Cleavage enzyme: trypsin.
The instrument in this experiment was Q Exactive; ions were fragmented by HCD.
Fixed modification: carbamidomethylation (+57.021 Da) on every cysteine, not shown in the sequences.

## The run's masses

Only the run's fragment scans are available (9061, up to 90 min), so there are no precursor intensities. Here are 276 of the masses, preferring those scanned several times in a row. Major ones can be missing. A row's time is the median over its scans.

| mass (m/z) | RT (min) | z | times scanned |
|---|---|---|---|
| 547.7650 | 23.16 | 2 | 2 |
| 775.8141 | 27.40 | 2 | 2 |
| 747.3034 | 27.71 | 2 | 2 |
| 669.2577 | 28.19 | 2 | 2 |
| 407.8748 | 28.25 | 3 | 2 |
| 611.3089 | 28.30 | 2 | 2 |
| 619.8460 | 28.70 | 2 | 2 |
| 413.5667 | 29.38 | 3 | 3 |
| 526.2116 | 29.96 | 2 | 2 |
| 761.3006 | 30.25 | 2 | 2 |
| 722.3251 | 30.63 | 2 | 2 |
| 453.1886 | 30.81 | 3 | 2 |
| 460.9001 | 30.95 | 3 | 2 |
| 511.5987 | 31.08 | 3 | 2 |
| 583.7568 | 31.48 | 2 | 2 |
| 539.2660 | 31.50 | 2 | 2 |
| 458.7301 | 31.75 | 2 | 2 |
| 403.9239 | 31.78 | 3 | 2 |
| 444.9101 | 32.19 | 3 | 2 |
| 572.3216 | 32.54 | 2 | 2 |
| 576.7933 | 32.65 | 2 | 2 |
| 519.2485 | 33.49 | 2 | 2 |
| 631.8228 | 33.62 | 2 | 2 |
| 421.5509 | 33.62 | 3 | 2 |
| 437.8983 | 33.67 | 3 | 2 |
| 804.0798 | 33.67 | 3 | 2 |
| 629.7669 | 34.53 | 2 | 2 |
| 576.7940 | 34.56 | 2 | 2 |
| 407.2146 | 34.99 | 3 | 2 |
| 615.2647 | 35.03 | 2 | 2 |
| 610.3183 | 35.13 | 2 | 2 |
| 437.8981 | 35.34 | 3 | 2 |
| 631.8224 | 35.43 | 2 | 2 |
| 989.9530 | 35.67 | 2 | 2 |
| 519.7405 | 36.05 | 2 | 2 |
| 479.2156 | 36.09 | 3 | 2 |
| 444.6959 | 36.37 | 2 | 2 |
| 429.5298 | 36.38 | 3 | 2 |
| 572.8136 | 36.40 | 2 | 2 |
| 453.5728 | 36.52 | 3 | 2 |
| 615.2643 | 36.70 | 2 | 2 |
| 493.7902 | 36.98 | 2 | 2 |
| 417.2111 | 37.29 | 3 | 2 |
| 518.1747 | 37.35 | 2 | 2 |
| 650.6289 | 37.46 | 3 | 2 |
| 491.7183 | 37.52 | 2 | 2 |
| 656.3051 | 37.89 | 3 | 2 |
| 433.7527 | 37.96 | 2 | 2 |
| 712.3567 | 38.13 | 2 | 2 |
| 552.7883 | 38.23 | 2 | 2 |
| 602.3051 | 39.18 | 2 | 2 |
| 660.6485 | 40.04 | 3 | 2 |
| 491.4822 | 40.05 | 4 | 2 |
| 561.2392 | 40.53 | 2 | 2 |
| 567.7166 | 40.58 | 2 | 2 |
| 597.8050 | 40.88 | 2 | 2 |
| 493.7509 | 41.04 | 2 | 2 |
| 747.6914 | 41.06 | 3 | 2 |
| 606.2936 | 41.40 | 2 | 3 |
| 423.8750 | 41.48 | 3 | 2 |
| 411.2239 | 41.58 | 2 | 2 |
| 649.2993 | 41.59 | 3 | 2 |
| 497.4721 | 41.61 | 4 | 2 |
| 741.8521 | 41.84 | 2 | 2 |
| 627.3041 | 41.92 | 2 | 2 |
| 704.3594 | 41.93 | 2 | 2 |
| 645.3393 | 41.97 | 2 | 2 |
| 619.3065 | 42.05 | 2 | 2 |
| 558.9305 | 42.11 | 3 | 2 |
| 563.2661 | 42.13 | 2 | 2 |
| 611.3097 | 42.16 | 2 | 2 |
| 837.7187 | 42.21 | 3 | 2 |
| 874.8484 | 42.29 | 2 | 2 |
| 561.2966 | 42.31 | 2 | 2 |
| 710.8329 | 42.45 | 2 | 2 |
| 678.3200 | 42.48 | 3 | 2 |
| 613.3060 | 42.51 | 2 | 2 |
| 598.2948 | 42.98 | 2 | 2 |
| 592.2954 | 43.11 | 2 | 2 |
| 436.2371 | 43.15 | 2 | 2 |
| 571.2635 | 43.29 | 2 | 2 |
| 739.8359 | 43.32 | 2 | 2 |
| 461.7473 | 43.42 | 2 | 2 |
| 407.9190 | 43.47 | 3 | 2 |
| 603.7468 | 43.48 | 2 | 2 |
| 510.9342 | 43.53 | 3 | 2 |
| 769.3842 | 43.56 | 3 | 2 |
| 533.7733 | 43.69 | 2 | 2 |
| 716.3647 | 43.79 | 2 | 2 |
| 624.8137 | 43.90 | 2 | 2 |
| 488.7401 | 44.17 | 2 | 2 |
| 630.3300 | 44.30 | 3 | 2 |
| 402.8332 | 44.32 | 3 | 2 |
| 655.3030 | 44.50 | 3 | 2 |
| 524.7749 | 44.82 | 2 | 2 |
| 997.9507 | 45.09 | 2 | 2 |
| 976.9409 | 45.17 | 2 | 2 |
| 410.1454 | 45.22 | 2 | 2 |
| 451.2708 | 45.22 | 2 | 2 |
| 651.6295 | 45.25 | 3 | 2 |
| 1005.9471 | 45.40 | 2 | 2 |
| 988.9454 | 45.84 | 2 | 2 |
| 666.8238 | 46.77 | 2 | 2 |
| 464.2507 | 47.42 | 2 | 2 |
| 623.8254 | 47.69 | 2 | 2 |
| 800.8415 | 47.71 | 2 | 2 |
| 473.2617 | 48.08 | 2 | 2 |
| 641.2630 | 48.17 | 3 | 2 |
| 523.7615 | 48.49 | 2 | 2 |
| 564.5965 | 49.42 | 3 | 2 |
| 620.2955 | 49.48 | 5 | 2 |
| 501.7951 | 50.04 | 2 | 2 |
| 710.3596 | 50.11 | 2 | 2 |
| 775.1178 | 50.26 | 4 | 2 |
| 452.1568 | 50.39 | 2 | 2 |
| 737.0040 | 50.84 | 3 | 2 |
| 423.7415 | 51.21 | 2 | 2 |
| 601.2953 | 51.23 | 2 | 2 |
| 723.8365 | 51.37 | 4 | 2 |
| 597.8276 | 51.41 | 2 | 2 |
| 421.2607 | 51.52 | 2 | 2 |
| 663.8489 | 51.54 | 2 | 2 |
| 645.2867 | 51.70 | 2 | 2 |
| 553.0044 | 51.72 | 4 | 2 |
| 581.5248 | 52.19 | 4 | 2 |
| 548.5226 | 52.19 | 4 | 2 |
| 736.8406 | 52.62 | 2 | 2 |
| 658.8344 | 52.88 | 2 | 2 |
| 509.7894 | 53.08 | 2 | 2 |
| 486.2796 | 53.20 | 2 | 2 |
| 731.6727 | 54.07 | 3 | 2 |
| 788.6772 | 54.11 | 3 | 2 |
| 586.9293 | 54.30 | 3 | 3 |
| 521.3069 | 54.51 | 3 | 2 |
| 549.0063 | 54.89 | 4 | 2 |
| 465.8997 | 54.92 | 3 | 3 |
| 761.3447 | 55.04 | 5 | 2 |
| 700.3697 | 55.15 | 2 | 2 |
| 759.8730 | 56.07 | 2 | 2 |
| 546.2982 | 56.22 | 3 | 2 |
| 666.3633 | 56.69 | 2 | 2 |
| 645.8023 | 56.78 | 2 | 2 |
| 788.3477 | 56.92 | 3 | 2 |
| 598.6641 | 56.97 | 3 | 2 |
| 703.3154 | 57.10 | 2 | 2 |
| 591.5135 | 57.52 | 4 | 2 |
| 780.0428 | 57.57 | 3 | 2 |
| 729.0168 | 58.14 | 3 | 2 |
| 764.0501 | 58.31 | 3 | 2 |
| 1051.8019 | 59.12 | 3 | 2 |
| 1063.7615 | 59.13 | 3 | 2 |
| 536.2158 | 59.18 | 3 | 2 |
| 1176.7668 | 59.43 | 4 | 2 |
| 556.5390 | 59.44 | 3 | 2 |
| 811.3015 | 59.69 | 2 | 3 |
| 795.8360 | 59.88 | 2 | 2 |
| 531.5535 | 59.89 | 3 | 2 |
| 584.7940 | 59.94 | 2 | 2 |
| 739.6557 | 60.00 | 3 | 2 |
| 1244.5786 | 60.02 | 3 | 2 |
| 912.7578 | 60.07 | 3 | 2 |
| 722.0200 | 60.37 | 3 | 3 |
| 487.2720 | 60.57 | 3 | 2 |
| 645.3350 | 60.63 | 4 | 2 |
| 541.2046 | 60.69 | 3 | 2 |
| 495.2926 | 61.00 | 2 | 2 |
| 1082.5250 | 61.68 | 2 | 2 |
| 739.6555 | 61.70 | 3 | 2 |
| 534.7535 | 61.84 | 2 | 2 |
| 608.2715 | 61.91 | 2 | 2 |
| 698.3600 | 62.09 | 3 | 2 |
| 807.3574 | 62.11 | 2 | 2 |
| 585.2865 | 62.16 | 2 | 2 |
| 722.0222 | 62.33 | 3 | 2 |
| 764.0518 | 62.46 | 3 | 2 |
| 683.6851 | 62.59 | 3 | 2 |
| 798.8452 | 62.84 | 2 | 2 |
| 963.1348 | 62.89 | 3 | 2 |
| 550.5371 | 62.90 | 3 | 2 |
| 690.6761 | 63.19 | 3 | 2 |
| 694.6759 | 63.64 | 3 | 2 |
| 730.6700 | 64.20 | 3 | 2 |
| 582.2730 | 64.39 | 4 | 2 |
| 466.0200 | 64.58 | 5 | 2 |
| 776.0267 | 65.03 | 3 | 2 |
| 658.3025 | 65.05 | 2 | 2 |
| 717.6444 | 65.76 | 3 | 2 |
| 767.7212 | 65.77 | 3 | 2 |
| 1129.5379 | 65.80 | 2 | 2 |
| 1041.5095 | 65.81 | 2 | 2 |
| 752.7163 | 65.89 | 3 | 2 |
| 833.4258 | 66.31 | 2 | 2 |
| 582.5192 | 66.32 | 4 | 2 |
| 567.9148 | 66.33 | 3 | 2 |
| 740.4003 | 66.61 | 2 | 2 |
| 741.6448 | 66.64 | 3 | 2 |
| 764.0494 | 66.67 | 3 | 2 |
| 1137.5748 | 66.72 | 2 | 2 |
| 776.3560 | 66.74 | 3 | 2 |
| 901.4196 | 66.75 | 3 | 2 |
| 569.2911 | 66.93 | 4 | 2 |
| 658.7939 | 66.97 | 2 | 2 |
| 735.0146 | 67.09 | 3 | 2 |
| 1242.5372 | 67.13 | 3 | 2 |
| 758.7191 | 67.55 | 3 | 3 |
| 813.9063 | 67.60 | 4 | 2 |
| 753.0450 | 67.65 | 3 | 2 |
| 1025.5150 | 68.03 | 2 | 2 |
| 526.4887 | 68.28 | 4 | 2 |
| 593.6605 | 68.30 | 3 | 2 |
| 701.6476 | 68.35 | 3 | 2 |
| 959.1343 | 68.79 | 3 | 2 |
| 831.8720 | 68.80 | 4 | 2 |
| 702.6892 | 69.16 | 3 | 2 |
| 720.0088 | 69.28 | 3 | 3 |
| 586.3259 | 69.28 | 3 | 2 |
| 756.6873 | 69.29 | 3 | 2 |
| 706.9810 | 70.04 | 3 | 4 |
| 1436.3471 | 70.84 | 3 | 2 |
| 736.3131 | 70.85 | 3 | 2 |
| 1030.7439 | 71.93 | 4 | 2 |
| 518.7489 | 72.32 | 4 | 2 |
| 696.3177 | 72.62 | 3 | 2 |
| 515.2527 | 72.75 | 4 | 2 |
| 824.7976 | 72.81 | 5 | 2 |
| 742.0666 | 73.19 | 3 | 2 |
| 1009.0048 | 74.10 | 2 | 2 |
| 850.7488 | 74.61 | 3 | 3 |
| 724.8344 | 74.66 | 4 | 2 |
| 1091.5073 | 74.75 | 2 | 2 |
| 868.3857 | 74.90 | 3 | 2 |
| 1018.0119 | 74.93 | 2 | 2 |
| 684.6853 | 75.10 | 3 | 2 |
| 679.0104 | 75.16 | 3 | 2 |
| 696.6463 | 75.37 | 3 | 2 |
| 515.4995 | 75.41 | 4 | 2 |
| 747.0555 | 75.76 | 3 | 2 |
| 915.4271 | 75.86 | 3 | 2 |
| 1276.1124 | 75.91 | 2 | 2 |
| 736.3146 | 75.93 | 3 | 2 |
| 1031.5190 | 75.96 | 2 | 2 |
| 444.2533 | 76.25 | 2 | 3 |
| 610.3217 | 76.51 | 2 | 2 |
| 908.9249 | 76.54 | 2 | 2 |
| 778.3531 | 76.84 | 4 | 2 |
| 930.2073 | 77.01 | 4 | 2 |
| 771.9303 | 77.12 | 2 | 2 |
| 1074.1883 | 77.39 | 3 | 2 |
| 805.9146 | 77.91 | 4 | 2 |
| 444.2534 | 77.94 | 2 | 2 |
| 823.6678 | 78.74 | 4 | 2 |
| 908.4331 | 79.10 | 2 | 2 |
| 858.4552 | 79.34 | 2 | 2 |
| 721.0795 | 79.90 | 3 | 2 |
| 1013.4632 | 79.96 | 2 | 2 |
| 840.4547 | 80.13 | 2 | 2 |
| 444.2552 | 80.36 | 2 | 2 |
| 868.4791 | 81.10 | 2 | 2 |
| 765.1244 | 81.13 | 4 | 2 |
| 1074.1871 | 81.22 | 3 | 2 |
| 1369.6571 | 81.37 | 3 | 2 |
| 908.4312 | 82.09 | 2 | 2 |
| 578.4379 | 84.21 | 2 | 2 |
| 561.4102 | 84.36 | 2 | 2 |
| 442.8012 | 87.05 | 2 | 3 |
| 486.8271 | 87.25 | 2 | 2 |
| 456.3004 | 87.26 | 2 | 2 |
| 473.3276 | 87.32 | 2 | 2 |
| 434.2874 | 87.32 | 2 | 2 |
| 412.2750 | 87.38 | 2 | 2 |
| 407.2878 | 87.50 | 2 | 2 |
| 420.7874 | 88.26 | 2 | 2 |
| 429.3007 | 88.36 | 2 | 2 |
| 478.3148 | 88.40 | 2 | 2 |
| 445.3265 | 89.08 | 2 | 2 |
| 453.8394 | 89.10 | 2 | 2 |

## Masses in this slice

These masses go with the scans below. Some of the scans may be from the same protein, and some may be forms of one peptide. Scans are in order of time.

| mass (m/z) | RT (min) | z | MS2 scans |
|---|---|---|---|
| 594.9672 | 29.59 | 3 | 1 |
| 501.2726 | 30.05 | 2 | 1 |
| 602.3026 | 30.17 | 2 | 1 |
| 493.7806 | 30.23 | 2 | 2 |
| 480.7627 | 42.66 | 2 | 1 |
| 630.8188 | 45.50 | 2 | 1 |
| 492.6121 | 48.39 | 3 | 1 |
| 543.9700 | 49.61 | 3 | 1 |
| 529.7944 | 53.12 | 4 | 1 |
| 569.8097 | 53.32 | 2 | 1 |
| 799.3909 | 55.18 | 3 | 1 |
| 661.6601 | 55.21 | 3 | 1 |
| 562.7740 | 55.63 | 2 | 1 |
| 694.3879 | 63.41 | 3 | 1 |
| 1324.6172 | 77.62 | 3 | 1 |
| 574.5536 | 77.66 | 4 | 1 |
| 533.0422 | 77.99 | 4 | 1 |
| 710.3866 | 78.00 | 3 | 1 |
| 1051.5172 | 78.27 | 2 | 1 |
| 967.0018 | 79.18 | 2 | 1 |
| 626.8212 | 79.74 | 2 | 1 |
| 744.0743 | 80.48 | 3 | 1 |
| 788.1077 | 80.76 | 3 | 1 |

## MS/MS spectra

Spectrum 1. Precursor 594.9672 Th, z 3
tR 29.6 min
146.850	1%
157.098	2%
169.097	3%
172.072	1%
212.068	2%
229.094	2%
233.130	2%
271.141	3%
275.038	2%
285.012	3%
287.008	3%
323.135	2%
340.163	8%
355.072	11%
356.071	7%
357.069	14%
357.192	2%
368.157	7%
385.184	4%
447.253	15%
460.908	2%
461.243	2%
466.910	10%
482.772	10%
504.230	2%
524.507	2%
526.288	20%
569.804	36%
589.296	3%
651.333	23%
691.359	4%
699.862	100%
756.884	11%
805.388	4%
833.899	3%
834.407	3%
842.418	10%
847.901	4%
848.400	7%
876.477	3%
Candidates, best first:
#1 VGNNPYSSAPAERPAPR, near certain, 99%
Explained peaks:
447.253 y8++
482.772 y9++
526.288 y10++
569.804 y11++
651.333 y12++
699.862 y13++
756.884 y14++
842.418 y16++
157.098 b2
271.141 b3
385.184 b4
876.477 y8-NH3
805.388 y15-NH3++
833.899 y16-NH3++
368.157 b4-NH3
357.192 a4
589.296 precursor-NH3+++
169.097 int. AP
172.072 int. GN
229.094 int. NN
834.407 y16-NH3++ iso1

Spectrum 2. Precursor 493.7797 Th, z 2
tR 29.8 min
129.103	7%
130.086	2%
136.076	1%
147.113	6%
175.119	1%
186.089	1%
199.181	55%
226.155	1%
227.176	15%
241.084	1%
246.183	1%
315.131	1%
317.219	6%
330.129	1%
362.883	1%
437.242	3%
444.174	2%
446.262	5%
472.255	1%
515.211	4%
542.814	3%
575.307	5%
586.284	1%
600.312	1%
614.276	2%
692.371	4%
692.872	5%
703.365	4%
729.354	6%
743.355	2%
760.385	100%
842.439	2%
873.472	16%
Candidates, best first:
#1 IIGQEEAVK, near certain, 99%
Explained peaks:
147.113 y1
246.183 y2
317.219 y3
446.262 y4
575.307 y5
703.365 y6
760.385 y7
873.472 y8
437.242 y8++
227.176 b2
129.103 y1-H2O
130.086 y1-NH3
743.355 y7-NH3
199.181 a2
186.089 int. GQ
315.131 int. GQE
330.129 int. EEA
444.174 int. GQEE

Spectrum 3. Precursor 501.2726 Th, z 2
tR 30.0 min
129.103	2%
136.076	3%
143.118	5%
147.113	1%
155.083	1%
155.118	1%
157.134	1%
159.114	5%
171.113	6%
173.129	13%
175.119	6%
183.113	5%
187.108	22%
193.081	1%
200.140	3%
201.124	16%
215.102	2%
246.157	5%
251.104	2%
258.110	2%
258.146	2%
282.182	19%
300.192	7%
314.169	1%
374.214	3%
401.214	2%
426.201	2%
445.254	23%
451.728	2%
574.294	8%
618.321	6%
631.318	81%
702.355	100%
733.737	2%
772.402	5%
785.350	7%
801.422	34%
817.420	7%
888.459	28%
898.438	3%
Candidates, best first:
#1 LSVAGEAQAR, near certain, 99%
Explained peaks:
175.119 y1
246.157 y2
374.214 y3
445.254 y4
574.294 y5
631.318 y6
702.355 y7
801.422 y8
401.214 y8++
888.459 y9
201.124 b2
300.192 b3
183.113 b2-H2O
282.182 b3-H2O
173.129 a2
143.118 int. VA-CO
159.114 int. SV-CO
171.113 int. VA
187.108 int. SV
258.110 int. AGE
258.146 int. SVA

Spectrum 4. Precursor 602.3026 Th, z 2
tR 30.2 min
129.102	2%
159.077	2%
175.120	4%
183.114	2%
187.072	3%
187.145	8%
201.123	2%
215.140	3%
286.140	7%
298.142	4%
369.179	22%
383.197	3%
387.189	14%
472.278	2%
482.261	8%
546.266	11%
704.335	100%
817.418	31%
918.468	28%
Candidates, best first:
#1 ADVTITGGGAGER, near certain, 99%
Explained peaks:
175.120 y1
546.266 y6
704.335 y8
817.418 y9
918.468 y10
187.072 b2
286.140 b3
387.189 b4
369.179 b4-H2O
482.261 b5-H2O
159.077 a2
183.114 int. VT-H2O
187.145 int. TI-CO
201.123 int. VT
215.140 int. TI

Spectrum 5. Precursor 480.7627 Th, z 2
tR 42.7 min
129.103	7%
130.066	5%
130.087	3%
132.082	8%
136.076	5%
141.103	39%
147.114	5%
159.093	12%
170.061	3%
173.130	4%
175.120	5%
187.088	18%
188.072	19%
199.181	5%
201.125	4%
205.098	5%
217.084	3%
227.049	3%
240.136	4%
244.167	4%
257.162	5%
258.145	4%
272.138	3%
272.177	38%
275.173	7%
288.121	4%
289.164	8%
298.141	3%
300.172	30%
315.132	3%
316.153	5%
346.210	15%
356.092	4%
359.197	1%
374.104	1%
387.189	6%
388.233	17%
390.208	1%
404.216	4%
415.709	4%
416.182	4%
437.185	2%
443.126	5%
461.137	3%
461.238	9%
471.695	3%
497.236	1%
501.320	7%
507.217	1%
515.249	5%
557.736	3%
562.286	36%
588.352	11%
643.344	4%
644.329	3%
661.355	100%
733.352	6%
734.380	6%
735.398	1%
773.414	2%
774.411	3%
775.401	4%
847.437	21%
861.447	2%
Candidates, best first:
#1 LWVTDAQK, near certain, 99%
Explained peaks:
147.114 y1
275.173 y2
346.210 y3
461.238 y4
562.286 y5
661.355 y6
847.437 y7
300.172 b2
129.103 y1-H2O
130.087 y1-NH3
257.162 y2-H2O
258.145 y2-NH3
643.344 y6-H2O
644.329 y6-NH3
415.709 y7-NH3++
272.177 a2
173.130 int. VT-CO
201.125 int. VT
217.084 int. TD
288.121 int. TDA
298.141 int. VTD-H2O
315.132 int. DAQ
316.153 int. VTD
387.189 int. VTDA
416.182 int. TDAQ
159.093 imm W

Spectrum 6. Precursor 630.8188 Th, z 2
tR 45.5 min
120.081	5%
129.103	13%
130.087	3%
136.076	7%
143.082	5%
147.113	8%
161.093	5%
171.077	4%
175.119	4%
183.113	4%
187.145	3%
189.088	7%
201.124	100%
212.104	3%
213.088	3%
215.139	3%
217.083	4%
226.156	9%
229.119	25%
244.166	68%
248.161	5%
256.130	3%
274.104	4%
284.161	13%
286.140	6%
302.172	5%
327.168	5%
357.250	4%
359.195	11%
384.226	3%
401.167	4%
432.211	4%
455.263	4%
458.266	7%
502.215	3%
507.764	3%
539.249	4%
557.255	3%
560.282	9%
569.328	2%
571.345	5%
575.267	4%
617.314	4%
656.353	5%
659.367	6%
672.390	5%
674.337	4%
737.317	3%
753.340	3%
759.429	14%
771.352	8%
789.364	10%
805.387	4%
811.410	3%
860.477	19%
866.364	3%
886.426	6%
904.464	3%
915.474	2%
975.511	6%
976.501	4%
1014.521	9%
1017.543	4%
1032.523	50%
Candidates, best first:
#1 DLGDTSTLVDPK, near certain, 99%
Explained peaks:
147.113 y1
244.166 y2
359.195 y3
458.266 y4
571.345 y5
672.390 y6
759.429 y7
860.477 y8
975.511 y9
1032.523 y10
229.119 b2
286.140 b3
401.167 b4
502.215 b5
129.103 y1-H2O
130.087 y1-NH3
226.156 y2-H2O
1014.521 y10-H2O
507.764 y10-H2O++
201.124 a2
161.093 int. TS-CO
171.077 int. TS-H2O
187.145 int. TL-CO
189.088 int. TS
213.088 int. DP
215.139 int. TL
217.083 int. DT
274.104 int. GDT
284.161 int. STL-H2O
302.172 int. STL

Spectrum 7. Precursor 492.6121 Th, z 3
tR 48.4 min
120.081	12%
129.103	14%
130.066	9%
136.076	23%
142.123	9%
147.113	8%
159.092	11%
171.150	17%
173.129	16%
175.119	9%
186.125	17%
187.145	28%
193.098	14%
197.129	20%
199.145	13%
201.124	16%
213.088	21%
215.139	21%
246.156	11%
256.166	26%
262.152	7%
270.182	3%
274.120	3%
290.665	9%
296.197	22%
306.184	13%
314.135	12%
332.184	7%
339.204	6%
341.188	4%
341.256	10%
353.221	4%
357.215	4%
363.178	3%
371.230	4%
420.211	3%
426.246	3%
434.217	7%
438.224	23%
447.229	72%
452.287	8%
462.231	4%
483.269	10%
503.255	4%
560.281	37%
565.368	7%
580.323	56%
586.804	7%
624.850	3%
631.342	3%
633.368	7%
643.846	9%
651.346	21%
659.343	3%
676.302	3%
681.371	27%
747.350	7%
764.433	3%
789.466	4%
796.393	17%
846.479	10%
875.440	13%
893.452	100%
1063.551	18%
Candidates, best first:
#1 ITVVGLPDTPGHAAK, near certain, 99%
Explained peaks:
147.113 y1
426.246 y4
483.269 y5
580.323 y6
290.665 y6++
681.371 y7
341.188 y7++
796.393 y8
893.452 y9
447.229 y9++
1063.551 y11
631.342 y13++
215.139 b2
129.103 y1-H2O
201.124 y2-NH3
332.184 y7-H2O++
875.440 y9-H2O
438.224 y9-H2O++
197.129 b2-H2O
296.197 b3-H2O
452.287 b5-H2O
565.368 b6-H2O
187.145 a2
171.150 int. VV-CO
199.145 int. VV
213.088 int. PD
256.166 int. VVG
270.182 int. VGL
314.135 int. PDT
357.215 int. TVVG
363.178 int. PGHA
434.217 int. PGHAA

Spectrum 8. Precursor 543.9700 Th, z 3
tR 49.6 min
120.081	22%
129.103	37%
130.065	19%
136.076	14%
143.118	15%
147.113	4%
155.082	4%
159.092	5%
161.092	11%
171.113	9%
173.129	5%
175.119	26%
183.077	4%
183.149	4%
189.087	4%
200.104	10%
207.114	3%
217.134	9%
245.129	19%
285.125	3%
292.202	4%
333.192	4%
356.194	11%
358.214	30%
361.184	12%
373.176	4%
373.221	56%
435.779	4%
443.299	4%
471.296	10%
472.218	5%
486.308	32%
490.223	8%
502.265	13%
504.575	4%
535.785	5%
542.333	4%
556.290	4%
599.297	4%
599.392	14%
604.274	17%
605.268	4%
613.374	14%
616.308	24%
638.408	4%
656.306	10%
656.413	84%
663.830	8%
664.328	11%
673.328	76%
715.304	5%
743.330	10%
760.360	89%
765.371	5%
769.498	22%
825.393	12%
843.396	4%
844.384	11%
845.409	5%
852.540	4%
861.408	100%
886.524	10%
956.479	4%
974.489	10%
Candidates, best first:
#1 AVKPFLITSGNEPTR, near certain, 99%
Explained peaks:
175.119 y1
373.221 y3
502.265 y4
616.308 y5
673.328 y6
760.360 y7
861.408 y8
974.489 y9
171.113 b2
656.413 b6
769.498 b7
435.779 b8++
356.194 y3-NH3
656.306 y6-NH3
743.330 y7-NH3
843.396 y8-H2O
844.384 y8-NH3
956.479 y9-H2O
638.408 b6-H2O
852.540 b8-H2O
143.118 a2
161.092 int. TS-CO
189.087 int. TS
217.134 int. PF-CO
245.129 int. PF
358.214 int. PFL
471.296 int. PFLI
486.308 int. KPFL
120.081 imm F

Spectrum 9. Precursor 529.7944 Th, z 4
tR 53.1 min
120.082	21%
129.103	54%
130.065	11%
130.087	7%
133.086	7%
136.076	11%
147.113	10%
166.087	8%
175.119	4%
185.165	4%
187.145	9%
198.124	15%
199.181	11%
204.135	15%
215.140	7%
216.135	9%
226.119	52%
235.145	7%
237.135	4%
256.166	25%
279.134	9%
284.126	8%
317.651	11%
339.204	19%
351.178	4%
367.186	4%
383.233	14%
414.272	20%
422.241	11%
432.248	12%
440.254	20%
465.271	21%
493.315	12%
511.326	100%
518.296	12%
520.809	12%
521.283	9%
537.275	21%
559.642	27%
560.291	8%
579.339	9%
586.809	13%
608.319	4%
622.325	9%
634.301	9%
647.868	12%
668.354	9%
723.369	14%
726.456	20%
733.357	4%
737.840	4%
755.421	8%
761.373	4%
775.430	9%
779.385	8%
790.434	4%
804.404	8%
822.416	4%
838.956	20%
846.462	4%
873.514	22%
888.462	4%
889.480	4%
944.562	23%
Candidates, best first:
#1 PQLTPADVHNVAFSKPPIGK, near certain, 99%
Explained peaks:
147.113 y1
204.135 y2
414.272 y4
511.326 y5
256.166 y5++
726.456 y7
873.514 y8
944.562 y9
579.339 y11++
647.868 y12++
432.248 y12+++
465.271 y13+++
790.434 y15++
838.956 y16++
559.642 y16+++
889.480 y17++
226.119 b2
339.204 b3
440.254 b4
723.369 b7
537.275 b10++
586.809 b11++
622.325 b12++
129.103 y1-H2O
130.087 y1-NH3
422.241 b4-H2O
198.124 a2
187.145 int. LT-CO
215.140 int. LT
216.135 int. SK
237.135 int. VH
284.126 int. PAD
351.178 int. VHN
383.233 int. LTPA
120.082 imm F

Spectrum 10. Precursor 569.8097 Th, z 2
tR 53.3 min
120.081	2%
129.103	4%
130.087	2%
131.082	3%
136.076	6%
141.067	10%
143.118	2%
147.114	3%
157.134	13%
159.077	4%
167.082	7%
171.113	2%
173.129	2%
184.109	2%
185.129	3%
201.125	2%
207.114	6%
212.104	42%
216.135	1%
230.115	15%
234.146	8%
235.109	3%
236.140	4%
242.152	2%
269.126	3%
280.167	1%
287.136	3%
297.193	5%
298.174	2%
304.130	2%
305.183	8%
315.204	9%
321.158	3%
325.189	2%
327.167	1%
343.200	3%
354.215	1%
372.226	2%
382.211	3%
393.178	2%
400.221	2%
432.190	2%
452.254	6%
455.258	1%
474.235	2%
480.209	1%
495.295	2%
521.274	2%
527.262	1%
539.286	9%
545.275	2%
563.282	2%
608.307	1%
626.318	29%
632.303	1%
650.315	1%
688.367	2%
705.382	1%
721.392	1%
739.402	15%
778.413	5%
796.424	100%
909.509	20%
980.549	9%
Candidates, best first:
#1 GTAIGLSSFASK, near certain, 99%
Explained peaks:
147.114 y1
234.146 y2
305.183 y3
452.254 y4
539.286 y5
626.318 y6
739.402 y7
796.424 y8
909.509 y9
455.258 y9++
980.549 y10
159.077 b2
230.115 b3
343.200 b4
400.221 b5
129.103 y1-H2O
130.087 y1-NH3
216.135 y2-H2O
521.274 y5-H2O
608.307 y6-H2O
721.392 y7-H2O
778.413 y8-H2O
141.067 b2-H2O
212.104 b3-H2O
325.189 b4-H2O
382.211 b5-H2O
495.295 b6-H2O
131.082 a2
315.204 a4
372.226 a5
143.118 int. IG-CO
157.134 int. AI-CO
171.113 int. IG
173.129 int. LS-CO
185.129 int. AI
201.125 int. LS
207.114 int. SF-CO
235.109 int. SF
242.152 int. AIG
393.178 int. SSFA
120.081 imm F

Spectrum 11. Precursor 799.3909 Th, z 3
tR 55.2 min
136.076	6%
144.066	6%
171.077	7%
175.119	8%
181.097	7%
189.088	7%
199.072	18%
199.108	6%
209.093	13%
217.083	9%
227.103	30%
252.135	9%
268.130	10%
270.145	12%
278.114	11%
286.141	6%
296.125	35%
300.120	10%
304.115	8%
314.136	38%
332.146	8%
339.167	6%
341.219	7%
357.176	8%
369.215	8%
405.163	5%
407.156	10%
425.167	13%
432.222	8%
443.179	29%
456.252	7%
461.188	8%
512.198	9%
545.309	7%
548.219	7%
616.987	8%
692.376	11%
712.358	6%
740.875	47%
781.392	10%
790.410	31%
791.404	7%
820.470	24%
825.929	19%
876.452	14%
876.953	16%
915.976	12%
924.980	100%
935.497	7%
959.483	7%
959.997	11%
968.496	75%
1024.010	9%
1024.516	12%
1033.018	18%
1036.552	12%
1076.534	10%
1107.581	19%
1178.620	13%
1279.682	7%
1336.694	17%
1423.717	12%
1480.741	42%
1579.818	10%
Candidates, best first:
#1 [Acetyl]-TTSESPTAVGSGTAATDKFLQER, near certain, 99%
Explained peaks:
175.119 y1
432.222 y3
545.309 y4
692.376 y5
820.470 y6
935.497 y7
1036.552 y8
1107.581 y9
1178.620 y10
1336.694 y12
1423.717 y13
712.358 y13++
1480.741 y14
740.875 y14++
1579.818 y15
790.410 y15++
825.929 y16++
876.452 y17++
924.980 y18++
968.496 y19++
1033.018 y20++
1076.534 y21++
144.066 b1
332.146 b3
461.188 b4
548.219 b5
915.976 y18-H2O++
959.483 y19-H2O++
1024.010 y20-H2O++
227.103 b2-H2O
314.136 b3-H2O
443.179 b4-H2O
171.077 int. TS-H2O
181.097 int. PT-H2O
189.088 int. TS
199.072 int. SE-H2O
199.108 int. PT
217.083 int. SE
252.135 int. PTA-H2O
268.130 int. SPT-H2O
270.145 int. PTA
286.141 int. SPT
304.115 int. SES
357.176 int. SPTA
369.215 int. PTAV
405.163 int. TSES
876.953 y17++ iso1
1024.516 y20-H2O++ iso1

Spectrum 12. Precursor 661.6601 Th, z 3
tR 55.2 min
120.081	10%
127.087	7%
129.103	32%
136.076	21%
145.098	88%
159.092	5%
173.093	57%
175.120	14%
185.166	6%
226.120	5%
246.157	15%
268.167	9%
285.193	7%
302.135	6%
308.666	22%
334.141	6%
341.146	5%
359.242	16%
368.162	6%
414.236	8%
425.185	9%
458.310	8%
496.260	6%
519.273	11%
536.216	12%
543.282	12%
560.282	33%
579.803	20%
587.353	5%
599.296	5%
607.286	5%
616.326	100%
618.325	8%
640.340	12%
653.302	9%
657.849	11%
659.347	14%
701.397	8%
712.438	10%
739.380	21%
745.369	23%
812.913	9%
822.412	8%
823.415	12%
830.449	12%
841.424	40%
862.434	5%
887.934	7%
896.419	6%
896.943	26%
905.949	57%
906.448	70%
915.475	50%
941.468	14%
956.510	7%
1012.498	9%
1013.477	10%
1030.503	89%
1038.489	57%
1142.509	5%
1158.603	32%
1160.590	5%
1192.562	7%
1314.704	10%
Candidates, best first:
#1 TAEGFYGVKN[Deamidated]GIEPCIAR, near certain, 99%
Explained peaks:
175.120 y1
246.157 y2
359.242 y3
519.273 y4
616.326 y5
308.666 y5++
745.369 y6
915.475 y8
1030.503 y9
1158.603 y10
579.803 y10++
657.849 y12++
739.380 y13++
812.913 y14++
841.424 y15++
905.949 y16++
941.468 y17++
173.093 b2
302.135 b3
599.296 y5-NH3
1012.498 y9-H2O
1013.477 y9-NH3
896.943 y16-H2O++
341.146 b4-H2O
896.419 b17-NH3++
145.098 a2
285.193 int. GVK
334.141 int. EGF
368.162 int. GFY
414.236 int. KN[Deamidated]GI
425.185 int. GFYG
120.081 imm F
136.076 imm Y
906.448 y16++ iso1

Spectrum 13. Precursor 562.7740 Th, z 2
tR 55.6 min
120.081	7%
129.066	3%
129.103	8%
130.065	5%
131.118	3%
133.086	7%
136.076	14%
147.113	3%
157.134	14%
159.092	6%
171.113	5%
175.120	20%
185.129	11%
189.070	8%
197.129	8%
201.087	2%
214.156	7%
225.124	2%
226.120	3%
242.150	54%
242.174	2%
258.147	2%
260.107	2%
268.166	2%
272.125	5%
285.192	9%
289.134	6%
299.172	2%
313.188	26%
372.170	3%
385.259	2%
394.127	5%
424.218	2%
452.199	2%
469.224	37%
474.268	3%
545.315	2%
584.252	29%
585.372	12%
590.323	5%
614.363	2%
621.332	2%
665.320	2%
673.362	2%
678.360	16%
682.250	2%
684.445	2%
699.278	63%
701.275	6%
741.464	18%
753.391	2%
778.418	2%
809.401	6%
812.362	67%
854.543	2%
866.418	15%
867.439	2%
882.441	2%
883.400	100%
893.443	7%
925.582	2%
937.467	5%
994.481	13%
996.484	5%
Candidates, best first:
#1 GAIAIDDYMR, near certain, 99%
Explained peaks:
175.120 y1
469.224 y3
584.252 y4
699.278 y5
812.362 y6
883.400 y7
996.484 y8
129.066 b2
242.150 b3
313.188 b4
289.134 y2-NH3
452.199 y3-NH3
682.250 y5-NH3
214.156 a3
285.192 a4
157.134 int. AI-CO
185.129 int. AI
394.127 int. DDY
136.076 imm Y

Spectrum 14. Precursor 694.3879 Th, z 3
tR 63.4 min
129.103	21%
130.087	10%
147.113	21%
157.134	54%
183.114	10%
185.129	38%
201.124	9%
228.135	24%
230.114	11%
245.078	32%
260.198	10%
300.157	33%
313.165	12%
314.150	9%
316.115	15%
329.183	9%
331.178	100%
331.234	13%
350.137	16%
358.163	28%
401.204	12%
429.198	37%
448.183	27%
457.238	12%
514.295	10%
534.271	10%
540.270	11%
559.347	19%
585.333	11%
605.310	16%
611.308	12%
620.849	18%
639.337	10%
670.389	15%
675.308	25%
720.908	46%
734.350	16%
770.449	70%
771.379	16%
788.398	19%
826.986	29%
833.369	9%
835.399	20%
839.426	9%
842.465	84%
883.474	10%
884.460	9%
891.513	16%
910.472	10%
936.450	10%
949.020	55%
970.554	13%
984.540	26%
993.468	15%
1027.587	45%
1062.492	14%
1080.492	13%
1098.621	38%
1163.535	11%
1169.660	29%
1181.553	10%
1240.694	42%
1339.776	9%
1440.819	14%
Candidates, best first:
#1 LADEIVTVAAAGKPADLDALK, near certain, 99%
Explained peaks:
147.113 y1
260.198 y2
331.234 y3
559.347 y5
842.465 y8
970.554 y9
1027.587 y10
514.295 y10++
1098.621 y11
1169.660 y12
585.333 y12++
1240.694 y13
620.849 y13++
1339.776 y14
670.389 y14++
1440.819 y15
720.908 y15++
770.449 y16++
826.986 y17++
891.513 y18++
949.020 y19++
984.540 y20++
185.129 b2
300.157 b3
429.198 b4
129.103 y1-H2O
130.087 y1-NH3
157.134 a2
401.204 a4
183.114 int. VT-H2O
201.124 int. VT
245.078 int. DE
316.115 int. ADE
358.163 int. DEI

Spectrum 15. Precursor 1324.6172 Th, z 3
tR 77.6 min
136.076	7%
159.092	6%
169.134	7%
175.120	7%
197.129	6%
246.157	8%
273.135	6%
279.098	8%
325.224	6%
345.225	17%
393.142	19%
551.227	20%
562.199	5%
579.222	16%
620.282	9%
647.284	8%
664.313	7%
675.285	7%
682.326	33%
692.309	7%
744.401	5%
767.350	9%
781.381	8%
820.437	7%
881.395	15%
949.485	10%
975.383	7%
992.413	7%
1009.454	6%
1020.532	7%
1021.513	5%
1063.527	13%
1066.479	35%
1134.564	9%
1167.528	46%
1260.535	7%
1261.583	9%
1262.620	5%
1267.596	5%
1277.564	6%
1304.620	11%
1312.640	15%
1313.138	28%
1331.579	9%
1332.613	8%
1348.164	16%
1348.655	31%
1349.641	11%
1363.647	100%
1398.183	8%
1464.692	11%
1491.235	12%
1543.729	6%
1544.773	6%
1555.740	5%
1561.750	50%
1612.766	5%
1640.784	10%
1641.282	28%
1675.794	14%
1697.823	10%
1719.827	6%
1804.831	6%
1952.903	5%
Candidates, best first:
#1 YDNWIGNEWVAPVKGQYFENPTPVTGQNFCDVAR, near certain, 99%
Explained peaks:
175.120 y1
246.157 y2
345.225 y3
620.282 y5
767.350 y6
881.395 y7
1009.454 y8
1066.479 y9
1167.528 y10
1363.647 y12
682.326 y12++
1464.692 y13
1561.750 y14
781.381 y14++
1675.794 y15
1804.831 y16
1312.640 y23++
1348.164 y24++
1640.784 y29++
279.098 b2
393.142 b3
579.222 b4
692.309 b5
992.413 b8
1277.564 b10
1543.729 y14-H2O
562.199 b4-NH3
675.285 b5-NH3
975.383 b8-NH3
1260.535 b10-NH3
1331.579 b11-NH3
551.227 a4
664.313 a5
169.134 int. PV-CO
197.129 int. PV
325.224 int. PVK
136.076 imm Y
159.092 imm W
1313.138 y23++ iso1
1348.655 y24++ iso1
1641.282 y29++ iso1

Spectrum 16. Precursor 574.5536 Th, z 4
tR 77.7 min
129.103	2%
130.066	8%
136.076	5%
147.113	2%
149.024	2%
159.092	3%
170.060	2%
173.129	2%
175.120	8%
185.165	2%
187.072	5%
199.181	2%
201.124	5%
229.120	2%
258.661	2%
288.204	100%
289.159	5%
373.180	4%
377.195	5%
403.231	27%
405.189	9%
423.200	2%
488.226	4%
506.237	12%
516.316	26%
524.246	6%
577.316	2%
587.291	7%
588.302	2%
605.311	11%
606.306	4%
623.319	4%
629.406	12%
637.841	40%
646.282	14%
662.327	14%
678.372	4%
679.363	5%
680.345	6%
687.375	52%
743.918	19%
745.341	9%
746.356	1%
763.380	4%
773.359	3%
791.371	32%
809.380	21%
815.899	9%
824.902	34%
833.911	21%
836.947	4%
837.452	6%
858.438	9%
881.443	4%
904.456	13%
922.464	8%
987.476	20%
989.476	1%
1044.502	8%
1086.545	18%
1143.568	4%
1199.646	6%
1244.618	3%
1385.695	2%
Candidates, best first:
#1 EGVHTVGELVGRTESDLLDIR, near certain, 99%
Explained peaks:
175.120 y1
288.204 y2
403.231 y3
516.316 y4
258.661 y4++
629.406 y5
637.841 y11++
687.375 y12++
743.918 y13++
836.947 y15++
187.072 b2
423.200 b4
524.246 b5
623.319 b6
680.345 b7
809.380 b8
922.464 b9
833.911 b16++
1199.646 y10-H2O
678.372 y12-H2O++
506.237 b5-H2O
605.311 b6-H2O
662.327 b7-H2O
791.371 b8-H2O
904.456 b9-H2O
824.902 b16-H2O++
881.443 b17-H2O++
173.129 int. TV-CO
201.124 int. TV
229.120 int. DL
837.452 y15++ iso1

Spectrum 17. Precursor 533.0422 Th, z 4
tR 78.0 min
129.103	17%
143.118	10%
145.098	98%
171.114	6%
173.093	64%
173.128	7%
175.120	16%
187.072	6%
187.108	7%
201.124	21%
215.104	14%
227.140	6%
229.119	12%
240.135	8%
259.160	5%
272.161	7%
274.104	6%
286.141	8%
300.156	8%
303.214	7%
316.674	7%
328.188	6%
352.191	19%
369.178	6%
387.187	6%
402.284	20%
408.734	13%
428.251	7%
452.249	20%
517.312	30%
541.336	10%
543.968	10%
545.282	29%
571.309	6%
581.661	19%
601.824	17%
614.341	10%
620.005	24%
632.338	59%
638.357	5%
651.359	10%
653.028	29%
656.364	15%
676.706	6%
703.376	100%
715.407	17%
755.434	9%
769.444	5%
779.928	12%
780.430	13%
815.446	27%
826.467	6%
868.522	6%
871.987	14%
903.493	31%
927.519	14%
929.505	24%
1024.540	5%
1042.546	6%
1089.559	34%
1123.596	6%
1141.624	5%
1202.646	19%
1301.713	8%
Candidates, best first:
#1 TAVDLAEKVIGESLADDVKR, near certain, 99%
Explained peaks:
175.120 y1
303.214 y2
402.284 y3
517.312 y4
259.160 y4++
632.338 y5
316.674 y5++
703.376 y6
352.191 y6++
408.734 y7++
903.493 y8
452.249 y8++
1089.559 y10
545.282 y10++
1202.646 y11
601.824 y11++
1301.713 y12
651.359 y12++
715.407 y13++
779.928 y14++
815.446 y15++
543.968 y15+++
871.987 y16++
581.661 y16+++
929.505 y17++
620.005 y17+++
653.028 y18+++
676.706 y19+++
173.093 b2
272.161 b3
387.187 b4
571.309 b6
927.519 b9
369.178 b4-H2O
145.098 a2
143.118 int. AV-CO
171.114 int. AV
173.128 int. SL-CO
187.072 int. GE
187.108 int. VD-CO
201.124 int. SL
215.104 int. VD
229.119 int. DL
274.104 int. GES
286.141 int. AVD
300.156 int. DLA
328.188 int. VDL
428.251 int. AEKV
780.430 y14++ iso1

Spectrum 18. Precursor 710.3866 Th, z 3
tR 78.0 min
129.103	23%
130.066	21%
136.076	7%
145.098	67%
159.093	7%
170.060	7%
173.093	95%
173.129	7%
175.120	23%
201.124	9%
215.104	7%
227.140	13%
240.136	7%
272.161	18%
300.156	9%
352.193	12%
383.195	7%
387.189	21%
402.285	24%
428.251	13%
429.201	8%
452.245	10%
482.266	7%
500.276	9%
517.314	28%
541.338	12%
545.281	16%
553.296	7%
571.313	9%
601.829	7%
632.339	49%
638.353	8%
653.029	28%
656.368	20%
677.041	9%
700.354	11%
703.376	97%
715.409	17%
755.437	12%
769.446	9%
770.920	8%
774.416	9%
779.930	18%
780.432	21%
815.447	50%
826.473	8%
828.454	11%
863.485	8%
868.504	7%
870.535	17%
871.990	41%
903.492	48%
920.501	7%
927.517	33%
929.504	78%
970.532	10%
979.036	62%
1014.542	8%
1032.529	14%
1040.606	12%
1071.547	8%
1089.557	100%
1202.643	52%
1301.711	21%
Same neutral mass as scan 17, at another charge and at about the same time. The peaks in common include that scan's y11++, y12, y13++, y14++, y15++, y16++, y17++ and y18+++.
Candidates, best first:
#1 TAVDLAEKVIGESLADDVKR, near certain, 99%
Explained peaks:
175.120 y1
402.285 y3
517.314 y4
632.339 y5
703.376 y6
352.193 y6++
903.492 y8
452.245 y8++
1032.529 y9
1089.557 y10
545.281 y10++
1202.643 y11
601.829 y11++
1301.711 y12
715.409 y13++
779.930 y14++
815.447 y15++
871.990 y16++
929.504 y17++
979.036 y18++
653.029 y18+++
173.093 b2
272.161 b3
387.189 b4
500.276 b5
571.313 b6
700.354 b7
828.454 b8
927.517 b9
1040.606 b10
1071.547 y10-H2O
770.920 y14-H2O++
863.485 y16-NH3++
920.501 y17-H2O++
970.532 y18-NH3++
482.266 b5-H2O
553.296 b6-H2O
145.098 a2
173.129 int. SL-CO
201.124 int. SL
215.104 int. VD
300.156 int. DLA
428.251 int. AEKV
429.201 int. DLAE
780.432 y14++ iso1

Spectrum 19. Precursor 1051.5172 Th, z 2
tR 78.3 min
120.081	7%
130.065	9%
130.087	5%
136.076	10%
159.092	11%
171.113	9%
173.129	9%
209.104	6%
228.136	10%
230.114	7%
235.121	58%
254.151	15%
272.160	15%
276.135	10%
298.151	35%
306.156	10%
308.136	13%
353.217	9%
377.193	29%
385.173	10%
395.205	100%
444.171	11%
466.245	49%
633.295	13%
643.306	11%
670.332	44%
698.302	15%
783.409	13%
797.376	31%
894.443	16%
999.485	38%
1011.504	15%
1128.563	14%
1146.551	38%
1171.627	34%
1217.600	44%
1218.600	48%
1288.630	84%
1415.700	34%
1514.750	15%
Candidates, best first:
#1 GLTVDDNVAAFSELGFAPHAA, near certain, 99%
Explained peaks:
298.151 y3
395.205 y4
466.245 y5
670.332 y7
783.409 y8
999.485 y10
1146.551 y11
1217.600 y12
1288.630 y13
171.113 b2
272.160 b3
377.193 y4-H2O
894.443 y9-H2O
1128.563 y11-H2O
254.151 b3-H2O
353.217 b4-H2O
698.302 b7-NH3
797.376 b8-NH3
209.104 int. HA
235.121 int. PH
276.135 int. GFA
306.156 int. APH
444.171 int. VDDN
120.081 imm F
1218.600 y12 iso1

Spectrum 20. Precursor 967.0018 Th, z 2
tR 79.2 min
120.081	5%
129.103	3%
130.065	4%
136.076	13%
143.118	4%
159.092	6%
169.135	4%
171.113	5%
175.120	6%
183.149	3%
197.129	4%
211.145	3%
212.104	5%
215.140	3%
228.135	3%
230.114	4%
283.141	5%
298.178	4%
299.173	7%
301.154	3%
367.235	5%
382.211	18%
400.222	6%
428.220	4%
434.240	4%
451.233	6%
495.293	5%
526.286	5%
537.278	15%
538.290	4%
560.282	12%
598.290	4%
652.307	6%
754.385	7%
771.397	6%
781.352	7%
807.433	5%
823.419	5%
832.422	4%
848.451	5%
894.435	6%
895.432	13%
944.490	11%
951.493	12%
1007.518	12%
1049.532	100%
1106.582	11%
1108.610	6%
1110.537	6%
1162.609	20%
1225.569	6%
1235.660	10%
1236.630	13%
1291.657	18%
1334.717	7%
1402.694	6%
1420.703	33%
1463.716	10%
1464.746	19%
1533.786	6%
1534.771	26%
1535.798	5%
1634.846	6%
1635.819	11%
Candidates, best first:
#1 VAQTIEEIPELFESATR, near certain, 99%
Explained peaks:
175.120 y1
434.240 y4
1049.532 y9
1162.609 y10
1291.657 y11
1420.703 y12
1533.786 y13
1634.846 y14
171.113 b2
299.173 b3
400.222 b4
771.397 b7
1402.694 y12-H2O
382.211 b4-H2O
495.293 b5-H2O
143.118 a2
183.149 int. IP-CO
197.129 int. TI-H2O
211.145 int. IP
212.104 int. QT-H2O
215.140 int. TI
230.114 int. QT
283.141 int. AQT-H2O
301.154 int. AQT
120.081 imm F

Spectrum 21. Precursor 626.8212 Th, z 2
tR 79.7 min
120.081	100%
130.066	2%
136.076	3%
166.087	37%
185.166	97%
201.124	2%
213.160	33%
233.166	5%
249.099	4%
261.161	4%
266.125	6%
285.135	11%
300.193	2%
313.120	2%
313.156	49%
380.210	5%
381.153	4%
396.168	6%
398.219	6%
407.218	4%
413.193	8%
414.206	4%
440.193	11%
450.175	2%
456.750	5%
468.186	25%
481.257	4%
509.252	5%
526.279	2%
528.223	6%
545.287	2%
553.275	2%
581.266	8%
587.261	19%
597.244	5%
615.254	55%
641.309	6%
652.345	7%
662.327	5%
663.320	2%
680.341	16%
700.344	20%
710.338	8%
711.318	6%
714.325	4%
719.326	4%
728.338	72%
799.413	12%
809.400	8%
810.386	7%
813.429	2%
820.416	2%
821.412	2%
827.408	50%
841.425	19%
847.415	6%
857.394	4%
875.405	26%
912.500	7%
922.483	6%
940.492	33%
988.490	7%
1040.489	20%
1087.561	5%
Candidates, best first:
#1 VLSDQHFIFF, near certain, 99%
Explained peaks:
166.087 y1
313.156 y2
1040.489 y8
213.160 b2
300.193 b3
680.341 b6
827.408 b7
414.206 b7++
940.492 b8
1087.561 b9
662.327 b6-H2O
809.400 b7-H2O
810.386 b7-NH3
922.483 b8-H2O
185.166 a2
652.345 a6
799.413 a7
912.500 a8
201.124 int. LS
233.166 int. FI-CO
261.161 int. FI
266.125 int. QH
285.135 int. HF
381.153 int. DQH
398.219 int. HFI
413.193 int. QHF
468.186 int. SDQH
526.279 int. QHFI
528.223 int. DQHF
545.287 int. HFIF
120.081 imm F

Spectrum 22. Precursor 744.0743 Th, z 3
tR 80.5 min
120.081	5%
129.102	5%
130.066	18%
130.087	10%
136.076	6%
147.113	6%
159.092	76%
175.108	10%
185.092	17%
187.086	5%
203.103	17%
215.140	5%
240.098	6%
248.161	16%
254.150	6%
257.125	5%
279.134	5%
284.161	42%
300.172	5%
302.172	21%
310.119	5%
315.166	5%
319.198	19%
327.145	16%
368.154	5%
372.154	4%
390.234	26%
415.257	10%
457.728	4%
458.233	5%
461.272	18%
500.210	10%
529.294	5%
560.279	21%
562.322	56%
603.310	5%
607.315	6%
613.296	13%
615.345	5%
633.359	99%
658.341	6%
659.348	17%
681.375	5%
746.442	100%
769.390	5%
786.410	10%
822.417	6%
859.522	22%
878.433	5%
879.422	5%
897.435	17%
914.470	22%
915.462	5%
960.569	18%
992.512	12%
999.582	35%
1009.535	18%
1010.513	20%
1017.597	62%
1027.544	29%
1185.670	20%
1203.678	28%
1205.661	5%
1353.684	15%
Candidates, best first:
#1 TTVLNEQQLWGTLLATAAATK, near certain, 99%
Explained peaks:
147.113 y1
248.161 y2
319.198 y3
390.234 y4
461.272 y5
562.322 y6
633.359 y7
746.442 y8
859.522 y9
960.569 y10
1017.597 y11
1203.678 y12
203.103 b2
302.172 b3
415.257 b4
529.294 b5
658.341 b6
786.410 b7
914.470 b8
1027.544 b9
129.102 y1-H2O
130.087 y1-NH3
615.345 y7-H2O
999.582 y11-H2O
1185.670 y12-H2O
185.092 b2-H2O
284.161 b3-H2O
897.435 b8-NH3
1009.535 b9-H2O
1010.513 b9-NH3
1353.684 b12-H2O
175.108 a2
215.140 int. TL
257.125 int. QQ
300.172 int. LW
315.166 int. ATAA
372.154 int. NEQ
500.210 int. NEQQ
159.092 imm W

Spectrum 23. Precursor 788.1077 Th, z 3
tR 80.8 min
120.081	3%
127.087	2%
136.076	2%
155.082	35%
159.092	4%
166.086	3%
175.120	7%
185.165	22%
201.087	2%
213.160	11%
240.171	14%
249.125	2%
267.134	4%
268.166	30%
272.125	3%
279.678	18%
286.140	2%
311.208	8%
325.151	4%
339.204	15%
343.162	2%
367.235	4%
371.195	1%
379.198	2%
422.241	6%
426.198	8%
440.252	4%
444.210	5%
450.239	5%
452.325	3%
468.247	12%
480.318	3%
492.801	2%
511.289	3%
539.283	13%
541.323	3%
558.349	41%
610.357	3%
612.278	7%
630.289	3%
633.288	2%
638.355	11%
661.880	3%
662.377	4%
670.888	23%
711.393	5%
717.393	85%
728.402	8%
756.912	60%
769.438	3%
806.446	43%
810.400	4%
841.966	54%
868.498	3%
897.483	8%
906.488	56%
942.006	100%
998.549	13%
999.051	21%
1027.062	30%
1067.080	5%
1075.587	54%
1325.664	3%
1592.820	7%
Candidates, best first:
#1 VLPGIAEAVGDQVEVVLDGGIRR, near certain, 99%
Explained peaks:
175.120 y1
558.349 y5
279.678 y5++
492.801 y9++
670.888 y12++
728.402 y13++
756.912 y14++
806.446 y15++
841.966 y16++
906.488 y17++
942.006 y18++
998.549 y19++
1027.062 y20++
1075.587 y21++
717.393 y21+++
213.160 b2
367.235 b4
480.318 b5
541.323 y5-NH3
769.438 y7-NH3
868.498 y8-NH3
661.880 y12-H2O++
897.483 y17-H2O++
1067.080 y21-NH3++
185.165 a2
452.325 a5
127.087 int. PG-CO
155.082 int. PG
201.087 int. AE
268.166 int. LPG
272.125 int. AEA
286.140 int. LDG
339.204 int. PGIA
343.162 int. DQV
371.195 int. GIAE
468.247 int. PGIAE
539.283 int. PGIAEA
662.377 y12-H2O++ iso1
999.051 y19++ iso1

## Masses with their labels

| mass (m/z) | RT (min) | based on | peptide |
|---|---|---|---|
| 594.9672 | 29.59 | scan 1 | VGNNPYSSAPAERPAPR |
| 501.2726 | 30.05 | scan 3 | LSVAGEAQAR |
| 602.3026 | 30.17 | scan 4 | ADVTITGGGAGER |
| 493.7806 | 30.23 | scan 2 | IIGQEEAVK |
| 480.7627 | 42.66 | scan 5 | LWVTDAQK |
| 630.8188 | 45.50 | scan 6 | DLGDTSTLVDPK |
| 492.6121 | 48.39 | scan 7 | ITVVGLPDTPGHAAK |
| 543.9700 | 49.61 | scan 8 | AVKPFLITSGNEPTR |
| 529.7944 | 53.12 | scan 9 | PQLTPADVHNVAFSKPPIGK |
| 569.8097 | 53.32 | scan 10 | GTAIGLSSFASK |
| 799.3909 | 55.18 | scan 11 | [Acetyl]-TTSESPTAVGSGTAATDKFLQER |
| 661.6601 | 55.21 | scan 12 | TAEGFYGVKN[Deamidated]GIEPCIAR |
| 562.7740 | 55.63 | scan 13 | GAIAIDDYMR |
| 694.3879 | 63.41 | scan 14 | LADEIVTVAAAGKPADLDALK |
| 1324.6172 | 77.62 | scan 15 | YDNWIGNEWVAPVKGQYFENPTPVTGQNFCDVAR |
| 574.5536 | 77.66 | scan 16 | EGVHTVGELVGRTESDLLDIR |
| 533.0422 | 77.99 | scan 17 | TAVDLAEKVIGESLADDVKR |
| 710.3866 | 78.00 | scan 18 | TAVDLAEKVIGESLADDVKR |
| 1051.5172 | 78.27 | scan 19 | GLTVDDNVAAFSELGFAPHAA |
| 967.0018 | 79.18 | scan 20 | VAQTIEEIPELFESATR |
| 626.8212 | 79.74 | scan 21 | VLSDQHFIFF |
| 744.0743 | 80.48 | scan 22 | TTVLNEQQLWGTLLATAAATK |
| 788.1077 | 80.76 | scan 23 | VLPGIAEAVGDQVEVVLDGGIRR |